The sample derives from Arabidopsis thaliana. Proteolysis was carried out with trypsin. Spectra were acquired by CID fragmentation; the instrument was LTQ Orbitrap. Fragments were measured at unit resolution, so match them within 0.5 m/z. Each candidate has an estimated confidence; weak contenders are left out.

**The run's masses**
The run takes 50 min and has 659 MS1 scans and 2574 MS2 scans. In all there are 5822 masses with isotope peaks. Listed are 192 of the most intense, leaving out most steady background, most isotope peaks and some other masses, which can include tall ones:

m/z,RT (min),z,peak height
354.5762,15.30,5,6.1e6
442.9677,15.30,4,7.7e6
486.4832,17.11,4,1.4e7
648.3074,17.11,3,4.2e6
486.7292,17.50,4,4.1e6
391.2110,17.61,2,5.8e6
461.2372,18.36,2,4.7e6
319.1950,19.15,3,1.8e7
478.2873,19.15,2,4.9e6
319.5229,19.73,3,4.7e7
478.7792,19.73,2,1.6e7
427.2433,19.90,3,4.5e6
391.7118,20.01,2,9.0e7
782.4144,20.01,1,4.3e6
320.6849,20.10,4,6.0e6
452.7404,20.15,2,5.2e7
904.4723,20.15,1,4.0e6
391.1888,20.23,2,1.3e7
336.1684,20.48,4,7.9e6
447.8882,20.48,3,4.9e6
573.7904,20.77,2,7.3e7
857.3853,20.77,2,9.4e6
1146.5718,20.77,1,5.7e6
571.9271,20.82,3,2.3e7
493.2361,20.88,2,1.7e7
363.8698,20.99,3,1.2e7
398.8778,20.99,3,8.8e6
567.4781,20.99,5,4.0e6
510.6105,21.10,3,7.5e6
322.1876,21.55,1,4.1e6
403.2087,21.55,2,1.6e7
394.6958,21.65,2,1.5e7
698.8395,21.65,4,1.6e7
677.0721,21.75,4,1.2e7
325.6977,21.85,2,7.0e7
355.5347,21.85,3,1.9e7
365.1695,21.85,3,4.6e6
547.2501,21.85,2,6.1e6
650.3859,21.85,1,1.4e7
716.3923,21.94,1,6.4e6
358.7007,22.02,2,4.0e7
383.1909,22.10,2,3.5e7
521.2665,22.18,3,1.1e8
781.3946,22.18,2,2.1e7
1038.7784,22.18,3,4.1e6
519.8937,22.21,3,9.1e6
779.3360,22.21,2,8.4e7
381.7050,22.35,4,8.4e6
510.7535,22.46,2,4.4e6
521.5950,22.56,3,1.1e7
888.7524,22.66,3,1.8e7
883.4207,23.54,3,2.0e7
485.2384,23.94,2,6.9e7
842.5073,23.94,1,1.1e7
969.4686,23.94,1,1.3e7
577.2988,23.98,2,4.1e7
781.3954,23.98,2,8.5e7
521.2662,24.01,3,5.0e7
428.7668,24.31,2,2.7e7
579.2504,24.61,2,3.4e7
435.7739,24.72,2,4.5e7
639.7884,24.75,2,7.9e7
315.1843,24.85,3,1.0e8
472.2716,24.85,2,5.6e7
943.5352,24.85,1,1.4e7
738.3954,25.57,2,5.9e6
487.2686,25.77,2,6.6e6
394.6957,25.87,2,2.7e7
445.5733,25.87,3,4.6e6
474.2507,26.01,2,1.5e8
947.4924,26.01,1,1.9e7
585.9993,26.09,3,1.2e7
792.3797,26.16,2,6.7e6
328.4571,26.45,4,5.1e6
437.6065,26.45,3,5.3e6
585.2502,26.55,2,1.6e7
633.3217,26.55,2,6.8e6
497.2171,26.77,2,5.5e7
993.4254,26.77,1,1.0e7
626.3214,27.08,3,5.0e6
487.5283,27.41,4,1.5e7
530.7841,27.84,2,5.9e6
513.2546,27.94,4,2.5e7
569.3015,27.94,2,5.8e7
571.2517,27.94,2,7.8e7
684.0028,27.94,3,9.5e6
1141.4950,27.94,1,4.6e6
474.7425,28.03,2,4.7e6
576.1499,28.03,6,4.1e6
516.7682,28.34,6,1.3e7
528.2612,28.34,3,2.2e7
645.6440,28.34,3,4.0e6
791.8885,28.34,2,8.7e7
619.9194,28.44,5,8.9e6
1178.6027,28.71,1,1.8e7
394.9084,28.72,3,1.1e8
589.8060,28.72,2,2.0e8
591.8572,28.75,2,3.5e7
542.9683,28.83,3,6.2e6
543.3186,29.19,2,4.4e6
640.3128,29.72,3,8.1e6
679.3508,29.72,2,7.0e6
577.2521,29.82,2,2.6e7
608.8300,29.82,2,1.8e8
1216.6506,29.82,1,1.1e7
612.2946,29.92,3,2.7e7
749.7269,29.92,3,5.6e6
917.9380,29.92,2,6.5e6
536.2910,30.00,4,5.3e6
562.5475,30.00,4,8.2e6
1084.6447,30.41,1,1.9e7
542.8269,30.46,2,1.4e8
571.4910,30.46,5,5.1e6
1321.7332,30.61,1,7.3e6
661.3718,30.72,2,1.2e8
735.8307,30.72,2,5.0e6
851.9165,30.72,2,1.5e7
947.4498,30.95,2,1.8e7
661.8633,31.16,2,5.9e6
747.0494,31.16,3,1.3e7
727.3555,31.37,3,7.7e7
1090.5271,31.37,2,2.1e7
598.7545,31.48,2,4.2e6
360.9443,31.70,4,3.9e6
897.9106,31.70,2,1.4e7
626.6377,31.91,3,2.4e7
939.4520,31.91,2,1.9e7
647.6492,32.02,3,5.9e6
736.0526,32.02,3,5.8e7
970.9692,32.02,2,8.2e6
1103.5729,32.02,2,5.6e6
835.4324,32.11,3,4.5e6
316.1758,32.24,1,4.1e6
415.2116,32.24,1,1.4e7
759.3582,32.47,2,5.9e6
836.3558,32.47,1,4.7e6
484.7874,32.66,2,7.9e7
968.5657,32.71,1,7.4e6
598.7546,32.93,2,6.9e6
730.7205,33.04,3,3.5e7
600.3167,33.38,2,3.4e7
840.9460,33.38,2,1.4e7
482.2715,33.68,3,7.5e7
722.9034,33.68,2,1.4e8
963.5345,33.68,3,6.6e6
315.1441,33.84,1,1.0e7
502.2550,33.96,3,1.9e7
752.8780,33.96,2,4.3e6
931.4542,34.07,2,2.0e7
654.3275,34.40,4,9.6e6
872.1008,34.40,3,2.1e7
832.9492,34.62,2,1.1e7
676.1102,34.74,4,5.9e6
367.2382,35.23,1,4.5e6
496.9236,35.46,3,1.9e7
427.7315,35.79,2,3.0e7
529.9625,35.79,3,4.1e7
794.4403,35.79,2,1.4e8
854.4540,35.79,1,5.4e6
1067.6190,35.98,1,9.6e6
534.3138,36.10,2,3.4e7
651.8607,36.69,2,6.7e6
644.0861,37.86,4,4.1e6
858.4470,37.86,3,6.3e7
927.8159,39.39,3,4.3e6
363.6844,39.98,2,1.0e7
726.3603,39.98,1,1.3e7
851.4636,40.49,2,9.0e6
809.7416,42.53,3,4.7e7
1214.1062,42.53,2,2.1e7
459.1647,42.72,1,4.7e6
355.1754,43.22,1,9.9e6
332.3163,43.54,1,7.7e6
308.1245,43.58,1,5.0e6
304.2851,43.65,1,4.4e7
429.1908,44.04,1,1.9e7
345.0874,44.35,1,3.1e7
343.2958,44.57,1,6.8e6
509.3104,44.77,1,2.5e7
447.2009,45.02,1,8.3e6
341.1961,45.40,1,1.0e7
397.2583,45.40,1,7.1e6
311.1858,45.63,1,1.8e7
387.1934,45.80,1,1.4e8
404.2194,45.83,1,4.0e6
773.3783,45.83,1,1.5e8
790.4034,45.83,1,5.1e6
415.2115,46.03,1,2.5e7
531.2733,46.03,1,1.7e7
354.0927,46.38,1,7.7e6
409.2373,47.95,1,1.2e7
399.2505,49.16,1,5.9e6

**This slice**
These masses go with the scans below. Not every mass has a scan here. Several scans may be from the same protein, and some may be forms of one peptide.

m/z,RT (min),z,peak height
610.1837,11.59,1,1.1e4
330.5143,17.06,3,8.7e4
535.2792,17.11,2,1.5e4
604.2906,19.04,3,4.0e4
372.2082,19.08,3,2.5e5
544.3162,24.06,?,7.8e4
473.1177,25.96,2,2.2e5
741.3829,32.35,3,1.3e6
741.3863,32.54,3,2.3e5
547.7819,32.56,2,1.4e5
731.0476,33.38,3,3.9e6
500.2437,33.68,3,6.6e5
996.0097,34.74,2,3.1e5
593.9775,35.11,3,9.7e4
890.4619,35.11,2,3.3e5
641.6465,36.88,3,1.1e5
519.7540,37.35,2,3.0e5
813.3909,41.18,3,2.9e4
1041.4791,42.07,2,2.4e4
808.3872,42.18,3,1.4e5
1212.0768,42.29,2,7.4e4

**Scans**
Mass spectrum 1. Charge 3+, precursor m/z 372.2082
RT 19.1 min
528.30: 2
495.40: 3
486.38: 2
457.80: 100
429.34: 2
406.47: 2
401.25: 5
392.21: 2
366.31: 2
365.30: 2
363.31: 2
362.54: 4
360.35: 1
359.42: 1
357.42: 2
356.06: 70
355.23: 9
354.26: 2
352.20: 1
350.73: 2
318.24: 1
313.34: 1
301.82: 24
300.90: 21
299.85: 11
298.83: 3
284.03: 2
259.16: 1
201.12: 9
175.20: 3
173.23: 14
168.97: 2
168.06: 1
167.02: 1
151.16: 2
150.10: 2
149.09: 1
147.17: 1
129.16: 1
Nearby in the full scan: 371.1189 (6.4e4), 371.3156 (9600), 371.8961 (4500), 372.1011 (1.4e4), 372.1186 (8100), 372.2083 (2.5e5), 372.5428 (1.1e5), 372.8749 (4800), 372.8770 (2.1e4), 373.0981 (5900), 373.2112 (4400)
Peptide call: SIIEKDPNAK
Chance of being right: 98%
Protein: Phototropin-2 (PHOT2, P93025)
Ion assignments: 173.23 = a2; 201.12 = b2; 401.25 = y7²⁺; 429.34 = y4; 457.80 = y8²⁺

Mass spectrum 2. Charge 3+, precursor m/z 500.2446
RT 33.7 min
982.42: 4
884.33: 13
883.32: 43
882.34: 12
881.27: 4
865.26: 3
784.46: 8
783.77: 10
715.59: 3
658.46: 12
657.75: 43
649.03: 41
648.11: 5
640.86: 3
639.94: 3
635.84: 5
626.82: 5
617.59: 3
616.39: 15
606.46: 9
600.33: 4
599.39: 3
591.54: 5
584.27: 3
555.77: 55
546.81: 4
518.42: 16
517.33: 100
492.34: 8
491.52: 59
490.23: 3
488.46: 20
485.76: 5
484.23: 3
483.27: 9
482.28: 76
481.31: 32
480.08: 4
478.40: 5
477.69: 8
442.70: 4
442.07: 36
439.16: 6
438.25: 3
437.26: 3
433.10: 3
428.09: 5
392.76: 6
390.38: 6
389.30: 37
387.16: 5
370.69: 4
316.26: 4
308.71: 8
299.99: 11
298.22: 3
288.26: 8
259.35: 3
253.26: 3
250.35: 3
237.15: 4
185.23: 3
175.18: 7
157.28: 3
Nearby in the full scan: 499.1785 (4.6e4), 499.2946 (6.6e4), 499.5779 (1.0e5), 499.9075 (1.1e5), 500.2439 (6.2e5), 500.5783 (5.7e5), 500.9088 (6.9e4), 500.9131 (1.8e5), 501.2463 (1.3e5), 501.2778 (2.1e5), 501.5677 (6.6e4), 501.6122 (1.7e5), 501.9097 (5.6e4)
Peptide call: no reliable match

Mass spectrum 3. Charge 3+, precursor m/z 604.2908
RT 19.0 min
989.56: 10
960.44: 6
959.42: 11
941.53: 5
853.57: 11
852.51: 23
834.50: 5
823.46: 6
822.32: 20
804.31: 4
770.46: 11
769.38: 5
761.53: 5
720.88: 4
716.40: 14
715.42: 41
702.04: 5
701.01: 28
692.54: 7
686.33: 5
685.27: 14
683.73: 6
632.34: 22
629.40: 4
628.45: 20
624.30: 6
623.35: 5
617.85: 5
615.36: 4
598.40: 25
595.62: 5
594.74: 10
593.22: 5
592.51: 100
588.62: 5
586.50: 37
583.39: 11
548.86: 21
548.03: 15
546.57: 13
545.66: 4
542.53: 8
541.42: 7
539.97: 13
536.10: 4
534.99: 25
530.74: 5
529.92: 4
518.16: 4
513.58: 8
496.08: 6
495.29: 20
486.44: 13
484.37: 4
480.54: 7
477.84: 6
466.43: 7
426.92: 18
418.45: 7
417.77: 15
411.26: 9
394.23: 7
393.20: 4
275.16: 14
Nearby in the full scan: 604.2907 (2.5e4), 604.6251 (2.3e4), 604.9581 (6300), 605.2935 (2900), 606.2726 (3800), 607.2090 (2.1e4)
Peptide call: no peptide assigned

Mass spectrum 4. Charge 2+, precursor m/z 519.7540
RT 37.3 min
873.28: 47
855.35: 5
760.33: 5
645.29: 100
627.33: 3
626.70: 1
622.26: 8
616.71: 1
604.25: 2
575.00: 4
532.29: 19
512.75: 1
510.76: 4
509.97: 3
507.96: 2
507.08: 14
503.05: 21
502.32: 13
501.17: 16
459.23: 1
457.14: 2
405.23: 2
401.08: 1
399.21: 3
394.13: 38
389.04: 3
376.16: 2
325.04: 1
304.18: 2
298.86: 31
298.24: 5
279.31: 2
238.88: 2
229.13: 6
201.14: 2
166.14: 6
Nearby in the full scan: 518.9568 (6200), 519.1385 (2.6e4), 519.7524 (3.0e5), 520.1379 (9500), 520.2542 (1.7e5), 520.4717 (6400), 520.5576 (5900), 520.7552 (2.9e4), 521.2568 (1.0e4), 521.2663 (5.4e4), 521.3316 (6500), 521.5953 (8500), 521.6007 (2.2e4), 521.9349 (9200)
Peptide call: STDLDIDLF
Chance of being right: 99%
Protein: Phototropin-2 (PHOT2, P93025)
Ion assignments: 166.14 = y1; 304.18 = b3; 376.16 = y3-H2O; 394.13 = y3; 399.21 = b4-H2O; 507.08 = y4; 507.96 = y4 M+1; 510.76 = parent-H2O²⁺; 532.29 = b5; 622.26 = y5; 627.33 = b6-H2O; 645.29 = b6; 760.33 = b7; 855.35 = b8-H2O; 873.28 = b8

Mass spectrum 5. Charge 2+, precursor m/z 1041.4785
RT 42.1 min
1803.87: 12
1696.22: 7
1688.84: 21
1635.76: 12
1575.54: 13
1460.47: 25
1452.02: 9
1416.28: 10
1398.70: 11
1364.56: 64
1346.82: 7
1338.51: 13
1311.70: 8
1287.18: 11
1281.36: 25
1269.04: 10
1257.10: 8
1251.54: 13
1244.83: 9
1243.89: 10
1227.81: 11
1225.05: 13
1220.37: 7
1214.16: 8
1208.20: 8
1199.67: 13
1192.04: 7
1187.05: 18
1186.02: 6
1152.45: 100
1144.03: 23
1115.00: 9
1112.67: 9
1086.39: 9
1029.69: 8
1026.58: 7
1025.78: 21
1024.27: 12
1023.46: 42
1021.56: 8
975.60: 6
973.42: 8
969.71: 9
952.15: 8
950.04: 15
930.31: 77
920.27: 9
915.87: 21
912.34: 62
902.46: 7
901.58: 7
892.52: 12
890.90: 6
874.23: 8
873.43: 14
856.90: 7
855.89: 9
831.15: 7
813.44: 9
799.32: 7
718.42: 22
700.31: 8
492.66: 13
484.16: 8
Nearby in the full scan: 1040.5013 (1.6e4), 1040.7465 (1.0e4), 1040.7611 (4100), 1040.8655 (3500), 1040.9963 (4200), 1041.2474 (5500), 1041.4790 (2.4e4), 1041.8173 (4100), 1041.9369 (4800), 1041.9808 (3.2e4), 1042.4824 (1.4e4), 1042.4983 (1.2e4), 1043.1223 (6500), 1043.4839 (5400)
Peptide call: W(+15.99)EDDGVLVNSTDLDIDLF
Chance of being right: 35%
Alternatives: none of these, 65%
Protein: Phototropin-2 (PHOT2, P93025), if the peptide is right
Ion assignments: 700.31 = b6-H2O; 813.44 = b7-H2O; 831.15 = b7; 902.46 = a8; 912.34 = b8-H2O; 930.31 = b8; 1152.45 = y10; 1251.54 = y11; 1364.56 = y12; 1460.47 = b13; 1575.54 = b14; 1635.76 = y15; 1688.84 = b15; 1803.87 = b16

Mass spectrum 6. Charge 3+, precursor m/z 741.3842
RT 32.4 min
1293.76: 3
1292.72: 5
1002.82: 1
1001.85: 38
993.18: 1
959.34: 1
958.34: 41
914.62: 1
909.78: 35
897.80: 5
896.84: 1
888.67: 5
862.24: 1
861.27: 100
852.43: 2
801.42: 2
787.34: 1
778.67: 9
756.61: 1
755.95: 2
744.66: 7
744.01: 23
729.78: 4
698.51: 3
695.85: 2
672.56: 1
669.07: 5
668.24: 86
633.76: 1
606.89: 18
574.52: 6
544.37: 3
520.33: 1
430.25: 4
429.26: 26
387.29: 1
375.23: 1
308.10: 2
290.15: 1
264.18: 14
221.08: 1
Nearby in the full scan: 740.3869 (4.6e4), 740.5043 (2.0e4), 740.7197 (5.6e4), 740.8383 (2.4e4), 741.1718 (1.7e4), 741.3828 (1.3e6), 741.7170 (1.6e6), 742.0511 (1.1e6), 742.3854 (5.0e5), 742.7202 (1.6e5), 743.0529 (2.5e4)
Peptide call: GM(+31.99)SPPPLDAPLSIIEKDPNAK
Chance of being right: 85%
Alternatives: none of these, 15%
Protein: Phototropin-2 (PHOT2, P93025)
Ion assignments: 429.26 = y4; 430.25 = y4 M+1; 544.37 = y5; 574.52 = y16³⁺; 606.89 = y17³⁺; 668.24 = y19³⁺; 698.51 = y13²⁺; 861.27 = y16²⁺; 888.67 = b17-H2O²⁺; 897.80 = b17²⁺; 909.78 = y17²⁺; 958.34 = y18²⁺; 1001.85 = y19²⁺

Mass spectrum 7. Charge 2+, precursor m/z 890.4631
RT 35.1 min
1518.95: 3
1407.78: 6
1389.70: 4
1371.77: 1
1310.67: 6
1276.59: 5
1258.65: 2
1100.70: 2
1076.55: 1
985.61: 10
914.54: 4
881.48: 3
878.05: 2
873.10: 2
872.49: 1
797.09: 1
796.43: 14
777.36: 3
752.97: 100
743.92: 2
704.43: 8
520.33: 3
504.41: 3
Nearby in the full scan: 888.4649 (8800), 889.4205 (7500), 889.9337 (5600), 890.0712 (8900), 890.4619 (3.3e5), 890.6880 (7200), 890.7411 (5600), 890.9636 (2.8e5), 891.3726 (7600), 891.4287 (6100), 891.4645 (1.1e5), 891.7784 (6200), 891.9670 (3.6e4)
Peptide call: GMSPPPLDAPLSIIEKD
Chance of being right: 99%
Protein: Phototropin-2 (PHOT2, P93025)
Ion assignments: 504.41 = y4; 704.43 = y6; 752.97 = y14²⁺; 777.36 = b8-H2O; 796.43 = y15²⁺; 881.48 = parent-H2O²⁺; 914.54 = y8; 985.61 = y9; 1076.55 = b11; 1100.70 = y10; 1258.65 = b13-H2O; 1276.59 = b13; 1310.67 = y12; 1371.77 = b14-H2O; 1407.78 = y13; 1518.95 = b15

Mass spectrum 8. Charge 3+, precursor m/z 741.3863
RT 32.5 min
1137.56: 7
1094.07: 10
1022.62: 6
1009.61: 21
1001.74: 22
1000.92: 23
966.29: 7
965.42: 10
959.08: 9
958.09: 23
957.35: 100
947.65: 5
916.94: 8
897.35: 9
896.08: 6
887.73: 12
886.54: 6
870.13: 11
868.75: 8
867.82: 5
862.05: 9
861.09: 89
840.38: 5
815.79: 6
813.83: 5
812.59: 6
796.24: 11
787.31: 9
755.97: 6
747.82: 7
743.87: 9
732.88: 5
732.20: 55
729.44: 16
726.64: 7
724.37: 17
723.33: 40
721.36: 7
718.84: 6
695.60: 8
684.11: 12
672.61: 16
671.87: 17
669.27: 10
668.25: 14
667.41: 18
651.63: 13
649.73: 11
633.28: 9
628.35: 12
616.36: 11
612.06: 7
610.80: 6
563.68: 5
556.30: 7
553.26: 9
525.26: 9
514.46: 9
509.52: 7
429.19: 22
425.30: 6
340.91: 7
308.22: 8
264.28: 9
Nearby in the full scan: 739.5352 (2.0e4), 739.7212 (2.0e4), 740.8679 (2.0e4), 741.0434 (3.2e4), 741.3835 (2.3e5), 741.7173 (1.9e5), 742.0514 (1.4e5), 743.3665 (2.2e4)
Peptide call: GM(+31.99)SPPPLDAPLSIIEKDPNAK
Chance of being right: 40%
Alternatives: none of these, 60%
Protein: Phototropin-2 (PHOT2, P93025), if the peptide is right
Ion assignments: 308.22 = b3; 429.19 = y4; 514.46 = y9²⁺; 755.97 = y14²⁺; 812.59 = y15²⁺; 861.09 = y16²⁺; 897.35 = b17²⁺ or y8-NH3; 958.09 = y18²⁺; 1009.61 = y9-H2O

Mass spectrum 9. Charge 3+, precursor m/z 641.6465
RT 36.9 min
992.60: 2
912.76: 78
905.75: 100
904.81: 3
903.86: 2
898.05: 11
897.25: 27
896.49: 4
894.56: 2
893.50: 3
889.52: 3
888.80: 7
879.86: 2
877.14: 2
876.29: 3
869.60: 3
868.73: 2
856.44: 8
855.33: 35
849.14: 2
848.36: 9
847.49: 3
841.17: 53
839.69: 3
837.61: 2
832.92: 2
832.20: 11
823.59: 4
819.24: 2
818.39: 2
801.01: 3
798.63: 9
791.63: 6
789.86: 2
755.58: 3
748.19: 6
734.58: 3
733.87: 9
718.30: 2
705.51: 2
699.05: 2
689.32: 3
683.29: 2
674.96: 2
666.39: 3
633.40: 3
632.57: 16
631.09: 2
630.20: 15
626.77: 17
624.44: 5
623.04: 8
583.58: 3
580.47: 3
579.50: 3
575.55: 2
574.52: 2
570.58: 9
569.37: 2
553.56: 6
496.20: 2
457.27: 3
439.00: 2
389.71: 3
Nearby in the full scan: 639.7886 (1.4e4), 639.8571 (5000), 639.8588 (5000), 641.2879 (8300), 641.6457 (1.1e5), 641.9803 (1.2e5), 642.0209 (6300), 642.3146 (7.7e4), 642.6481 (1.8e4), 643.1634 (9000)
Peptide call: unassigned

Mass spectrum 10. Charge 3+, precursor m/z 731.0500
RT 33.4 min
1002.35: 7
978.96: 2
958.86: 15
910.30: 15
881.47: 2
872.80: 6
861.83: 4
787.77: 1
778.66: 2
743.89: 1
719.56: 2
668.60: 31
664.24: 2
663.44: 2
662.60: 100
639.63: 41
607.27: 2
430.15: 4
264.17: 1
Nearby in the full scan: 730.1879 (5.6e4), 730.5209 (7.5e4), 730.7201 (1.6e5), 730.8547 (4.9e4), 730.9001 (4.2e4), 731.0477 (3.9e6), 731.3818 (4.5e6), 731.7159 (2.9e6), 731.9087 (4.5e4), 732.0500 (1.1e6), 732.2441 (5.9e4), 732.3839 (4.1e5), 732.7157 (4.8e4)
Peptide call: GMSPPPLDAPLSIIEKDPN(+0.98)AK
Chance of being right: 80%
Alternatives: none of these, 20%
Protein: Phototropin-2 (PHOT2, P93025), if the peptide is right
Ion assignments: 430.15 = y4; 607.27 = y17³⁺; 668.60 = y19³⁺; 861.83 = y16²⁺; 910.30 = y17²⁺; 958.86 = y18²⁺; 1002.35 = y19²⁺

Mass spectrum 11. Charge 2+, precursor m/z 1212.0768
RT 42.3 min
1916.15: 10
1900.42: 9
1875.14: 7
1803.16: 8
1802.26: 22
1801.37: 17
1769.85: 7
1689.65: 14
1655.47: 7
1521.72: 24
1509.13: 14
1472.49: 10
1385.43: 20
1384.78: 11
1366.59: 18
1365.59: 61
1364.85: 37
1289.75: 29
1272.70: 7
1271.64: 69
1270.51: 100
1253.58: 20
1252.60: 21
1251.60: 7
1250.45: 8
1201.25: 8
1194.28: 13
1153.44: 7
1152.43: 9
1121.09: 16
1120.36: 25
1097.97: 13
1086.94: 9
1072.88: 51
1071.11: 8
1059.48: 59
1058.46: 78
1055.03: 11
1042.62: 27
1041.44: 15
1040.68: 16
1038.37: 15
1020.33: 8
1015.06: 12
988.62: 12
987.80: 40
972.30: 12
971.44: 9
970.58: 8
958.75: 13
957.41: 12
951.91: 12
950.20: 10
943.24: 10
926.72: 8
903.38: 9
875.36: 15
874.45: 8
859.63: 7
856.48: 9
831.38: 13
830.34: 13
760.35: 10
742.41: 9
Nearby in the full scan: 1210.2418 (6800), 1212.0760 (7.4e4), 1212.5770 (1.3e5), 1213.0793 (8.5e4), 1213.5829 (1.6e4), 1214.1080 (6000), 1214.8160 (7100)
Peptide call: DIKWEDDGVLVN(+0.98)STDLDIDLF
Chance of being right: 55%
Alternatives: none of these, 45%
Protein: Phototropin-2 (PHOT2, P93025), if the peptide is right
Ion assignments: 874.45 = a7; 1020.33 = y9-H2O; 1038.37 = y9; 1058.46 = b9; 1059.48 = b9 M+1; 1072.88 = b19²⁺; 1097.97 = y19²⁺; 1252.60 = y11; 1270.51 = b11; 1271.64 = b11 M+1; 1365.59 = y12; 1366.59 = y12 M+1; 1385.43 = b12; 1472.49 = b13; 1521.72 = y14

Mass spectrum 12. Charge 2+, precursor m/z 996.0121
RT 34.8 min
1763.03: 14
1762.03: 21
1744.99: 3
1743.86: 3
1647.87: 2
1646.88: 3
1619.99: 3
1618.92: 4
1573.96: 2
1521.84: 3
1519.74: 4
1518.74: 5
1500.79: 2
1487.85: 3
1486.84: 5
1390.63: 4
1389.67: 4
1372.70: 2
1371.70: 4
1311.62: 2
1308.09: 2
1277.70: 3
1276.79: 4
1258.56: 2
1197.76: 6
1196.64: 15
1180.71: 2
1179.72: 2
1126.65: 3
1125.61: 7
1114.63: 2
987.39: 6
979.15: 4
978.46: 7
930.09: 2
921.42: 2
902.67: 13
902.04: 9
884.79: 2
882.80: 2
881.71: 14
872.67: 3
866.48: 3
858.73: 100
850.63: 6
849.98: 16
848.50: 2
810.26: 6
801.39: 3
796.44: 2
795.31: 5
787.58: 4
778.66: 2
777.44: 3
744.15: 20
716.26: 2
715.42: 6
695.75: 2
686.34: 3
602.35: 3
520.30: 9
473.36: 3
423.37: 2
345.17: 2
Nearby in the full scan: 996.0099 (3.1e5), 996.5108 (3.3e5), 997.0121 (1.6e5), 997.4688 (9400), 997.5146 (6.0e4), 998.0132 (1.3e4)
Relative to scan 7, the neutral mass is about 211.10 Da heavier. The peaks in common include scan 7's b13 and b15. Shifted by that mass: scan 7's y4 to 715.42 (y6 here), y8 to 1125.61 (y10 here), y9 to 1196.64 (y11 here), y10 to 1311.62 (y12 here), y12 to 1521.84 (y14 here).
Peptide call: GMSPPPLDAPLSIIEKDPN
Chance of being right: 99%
Protein: Phototropin-2 (PHOT2, P93025)
Ion assignments: 473.36 = y4; 602.35 = y5; 715.42 = y6; 716.26 = y6 M+1; 777.44 = b8-H2O; 795.31 = b8; 796.44 = b8 M+1; 848.50 = b9-H2O; 858.73 = y16²⁺; 866.48 = b9; 881.71 = b17²⁺; 902.04 = y17²⁺; 1125.61 = y10; 1126.65 = y10 M+1; 1179.72 = y11-NH3; 1196.64 = y11; 1197.76 = y11 M+1; 1258.56 = b13-H2O; 1276.79 = b13; 1277.70 = b13 M+1; 1311.62 = y12; 1371.70 = b14-H2O; 1372.70 = b14-H2O M+1; 1389.67 = b14; 1500.79 = b15-H2O; 1518.74 = b15; 1519.74 = b15 M+1; 1521.84 = y14; 1646.88 = b16; 1647.87 = b16 M+1; 1743.86 = b17-H2O; 1762.03 = b17; 1763.03 = b17 M+1

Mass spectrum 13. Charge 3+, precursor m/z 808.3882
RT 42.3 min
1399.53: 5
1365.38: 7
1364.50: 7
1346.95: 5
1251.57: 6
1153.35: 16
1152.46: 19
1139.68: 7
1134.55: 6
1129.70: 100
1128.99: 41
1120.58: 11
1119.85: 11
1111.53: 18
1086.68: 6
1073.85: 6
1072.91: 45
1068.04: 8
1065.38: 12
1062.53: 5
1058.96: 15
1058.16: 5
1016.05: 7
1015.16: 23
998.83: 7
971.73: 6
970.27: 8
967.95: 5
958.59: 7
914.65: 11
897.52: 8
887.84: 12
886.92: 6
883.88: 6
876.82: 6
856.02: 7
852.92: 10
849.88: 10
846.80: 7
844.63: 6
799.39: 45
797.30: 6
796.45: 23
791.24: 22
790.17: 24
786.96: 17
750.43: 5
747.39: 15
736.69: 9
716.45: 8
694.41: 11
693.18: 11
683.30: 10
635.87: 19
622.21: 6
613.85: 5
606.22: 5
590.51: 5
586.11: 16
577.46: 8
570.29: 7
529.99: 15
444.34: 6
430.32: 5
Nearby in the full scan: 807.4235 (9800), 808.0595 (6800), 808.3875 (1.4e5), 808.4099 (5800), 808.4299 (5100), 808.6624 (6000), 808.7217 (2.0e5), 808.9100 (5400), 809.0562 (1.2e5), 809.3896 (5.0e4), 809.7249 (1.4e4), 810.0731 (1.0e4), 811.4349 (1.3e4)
Peptide call: DIKWEDDGVLVN(+0.98)STDLDIDLF
Chance of being right: 70%
Alternatives: DIKWEDDGVLVNSTDLDIDLF with an M+1 precursor, 20%
Protein: Phototropin-2 (PHOT2, P93025)
Ion assignments for the leading candidate: 529.99 = b9²⁺; 586.11 = b10²⁺; 622.21 = y5; 635.87 = b11²⁺; 693.18 = b12²⁺; 736.69 = b13²⁺; 1015.16 = b18²⁺; 1058.16 = b9; 1072.91 = b19²⁺; 1120.58 = b20-H2O²⁺; 1129.70 = b20²⁺

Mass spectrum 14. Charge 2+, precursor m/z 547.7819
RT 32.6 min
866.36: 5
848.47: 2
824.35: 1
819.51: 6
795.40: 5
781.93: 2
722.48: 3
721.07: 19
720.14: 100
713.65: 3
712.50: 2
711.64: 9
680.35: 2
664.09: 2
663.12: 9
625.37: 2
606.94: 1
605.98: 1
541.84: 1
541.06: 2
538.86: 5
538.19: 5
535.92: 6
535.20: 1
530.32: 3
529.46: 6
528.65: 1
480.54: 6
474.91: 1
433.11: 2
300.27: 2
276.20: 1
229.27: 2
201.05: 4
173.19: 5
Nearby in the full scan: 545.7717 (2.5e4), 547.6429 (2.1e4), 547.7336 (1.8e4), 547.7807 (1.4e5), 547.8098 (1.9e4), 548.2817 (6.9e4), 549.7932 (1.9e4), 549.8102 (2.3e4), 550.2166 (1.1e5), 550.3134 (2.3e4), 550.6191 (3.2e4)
Against scan 7, this peptide measures about 685.36 Da lighter. Moved by the same mass: scan 7's y8 to 229.27 (y2 here), y9 to 300.27 (y3 here), y13 to 722.48 (y7 here).
Peptide call: GMSPPPLDAPL
Chance of being right: 90%
Protein: Phototropin-2 (PHOT2, P93025)
Ion assignments: 229.27 = y2; 300.27 = y3; 538.86 = parent-H2O²⁺; 680.35 = b7; 722.48 = y7; 795.40 = b8; 819.51 = y8; 848.47 = b9-H2O; 866.36 = b9

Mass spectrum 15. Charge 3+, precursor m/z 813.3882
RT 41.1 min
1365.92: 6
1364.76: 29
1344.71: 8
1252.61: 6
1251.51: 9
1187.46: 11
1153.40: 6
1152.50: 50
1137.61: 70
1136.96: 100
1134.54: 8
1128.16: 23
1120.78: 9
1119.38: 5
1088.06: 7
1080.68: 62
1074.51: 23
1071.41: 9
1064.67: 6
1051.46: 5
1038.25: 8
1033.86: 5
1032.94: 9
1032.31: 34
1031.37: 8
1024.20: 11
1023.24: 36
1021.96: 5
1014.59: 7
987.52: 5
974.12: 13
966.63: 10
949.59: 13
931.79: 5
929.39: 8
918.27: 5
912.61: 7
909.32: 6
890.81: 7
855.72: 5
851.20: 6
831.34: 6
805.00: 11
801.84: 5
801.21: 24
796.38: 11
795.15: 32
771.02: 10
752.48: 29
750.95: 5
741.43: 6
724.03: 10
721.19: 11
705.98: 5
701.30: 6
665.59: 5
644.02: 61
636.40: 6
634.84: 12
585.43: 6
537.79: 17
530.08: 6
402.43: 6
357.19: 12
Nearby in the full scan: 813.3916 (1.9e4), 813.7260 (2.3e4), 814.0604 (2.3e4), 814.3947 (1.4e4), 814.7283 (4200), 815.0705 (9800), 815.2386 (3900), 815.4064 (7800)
Peptide call: DIKW(+15.99)EDDGVLVNSTDLDIDLF
Chance of being right: 70%
Alternatives: none of these, 30%
Protein: Phototropin-2 (PHOT2, P93025), if the peptide is right
Ion assignments: 357.19 = b3; 537.79 = b9²⁺; 585.43 = b10-H2O²⁺; 634.84 = b11-H2O²⁺; 644.02 = b11²⁺; 795.15 = b14²⁺; 918.27 = b7; 966.63 = b17²⁺; 1023.24 = b18²⁺; 1071.41 = b19-H2O²⁺; 1074.51 = b9; 1080.68 = b19²⁺; 1128.16 = b20-H2O²⁺; 1134.54 = y10-H2O; 1136.96 = b20²⁺; 1152.50 = y10; 1153.40 = y10 M+1; 1187.46 = b10; 1251.51 = y11; 1252.61 = y11 M+1; 1364.76 = y12; 1365.92 = y12 M+1

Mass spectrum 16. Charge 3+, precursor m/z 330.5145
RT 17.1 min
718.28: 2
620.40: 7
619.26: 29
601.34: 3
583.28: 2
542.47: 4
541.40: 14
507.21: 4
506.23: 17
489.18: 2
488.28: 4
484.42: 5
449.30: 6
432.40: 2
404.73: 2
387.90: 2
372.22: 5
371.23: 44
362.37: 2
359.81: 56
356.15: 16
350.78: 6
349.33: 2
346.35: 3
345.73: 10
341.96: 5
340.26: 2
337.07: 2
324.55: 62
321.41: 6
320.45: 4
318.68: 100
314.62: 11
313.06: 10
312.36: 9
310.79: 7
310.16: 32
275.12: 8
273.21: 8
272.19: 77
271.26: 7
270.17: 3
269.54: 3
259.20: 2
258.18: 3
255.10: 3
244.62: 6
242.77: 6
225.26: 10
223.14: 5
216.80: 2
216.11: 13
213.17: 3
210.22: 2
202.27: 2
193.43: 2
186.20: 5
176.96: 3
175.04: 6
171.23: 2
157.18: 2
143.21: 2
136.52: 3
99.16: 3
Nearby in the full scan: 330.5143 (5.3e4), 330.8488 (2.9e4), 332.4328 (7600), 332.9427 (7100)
Peptide call: LQEGIHHR
Chance of being right: 55%
Alternatives: LQEIGHHR, 20%; none of these, 25%
Protein: ADP-ribosyl cyclase/cyclic ADP-ribose hydrolase (A0A866WN22), if the peptide is right
Ion assignments for the leading candidate: 175.04 = y1; 225.26 = b2-NH3 or y3²⁺; 310.16 = y5²⁺; 312.36 = y2; 324.55 = parent-H2O³⁺; 371.23 = b3; 372.22 = b3 M+1; 449.30 = y3; 541.40 = b5; 542.47 = b5 M+1; 619.26 = y5; 620.40 = y5 M+1

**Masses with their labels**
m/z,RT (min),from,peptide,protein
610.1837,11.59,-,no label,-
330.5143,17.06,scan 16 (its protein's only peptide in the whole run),LQEGIHHR (uncertain),"ADP-ribosyl cyclase/cyclic ADP-ribose hydrolase (A0A866WN22), if the peptide is right (rests on one peptide)"
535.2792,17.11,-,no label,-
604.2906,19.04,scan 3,no label,-
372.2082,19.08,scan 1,SIIEKDPNAK,PHOT2
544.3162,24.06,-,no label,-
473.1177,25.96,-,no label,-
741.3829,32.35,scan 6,GM(+31.99)SPPPLDAPLSIIEKDPNAK,PHOT2
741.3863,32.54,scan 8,GM(+31.99)SPPPLDAPLSIIEKDPNAK (only a guess),"PHOT2, if the peptide is right"
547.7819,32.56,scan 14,GMSPPPLDAPL,PHOT2
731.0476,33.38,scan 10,GMSPPPLDAPLSIIEKDPN(+0.98)AK (uncertain),"PHOT2, if the peptide is right"
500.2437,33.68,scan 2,no label,-
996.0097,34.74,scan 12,GMSPPPLDAPLSIIEKDPN,PHOT2
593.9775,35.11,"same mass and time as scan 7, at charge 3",GMSPPPLDAPLSIIEKD,PHOT2
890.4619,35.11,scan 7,GMSPPPLDAPLSIIEKD,PHOT2
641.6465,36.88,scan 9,no label,-
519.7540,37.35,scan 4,STDLDIDLF,PHOT2
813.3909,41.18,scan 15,DIKW(+15.99)EDDGVLVNSTDLDIDLF (uncertain),"PHOT2, if the peptide is right"
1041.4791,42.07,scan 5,W(+15.99)EDDGVLVNSTDLDIDLF (only a guess),"PHOT2, if the peptide is right"
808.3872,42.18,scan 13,DIKWEDDGVLVN(+0.98)STDLDIDLF (uncertain),PHOT2
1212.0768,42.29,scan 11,DIKWEDDGVLVN(+0.98)STDLDIDLF (uncertain),"PHOT2, if the peptide is right"

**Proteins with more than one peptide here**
- Scans 1, 4, 6, 7, 12, 13 and 14: 7 peptides of Phototropin-2 (PHOT2, P93025). These scans cover residues 874-915 of its 915 residues. Scans 5, 8, 10, 11 and 15 may belong here too.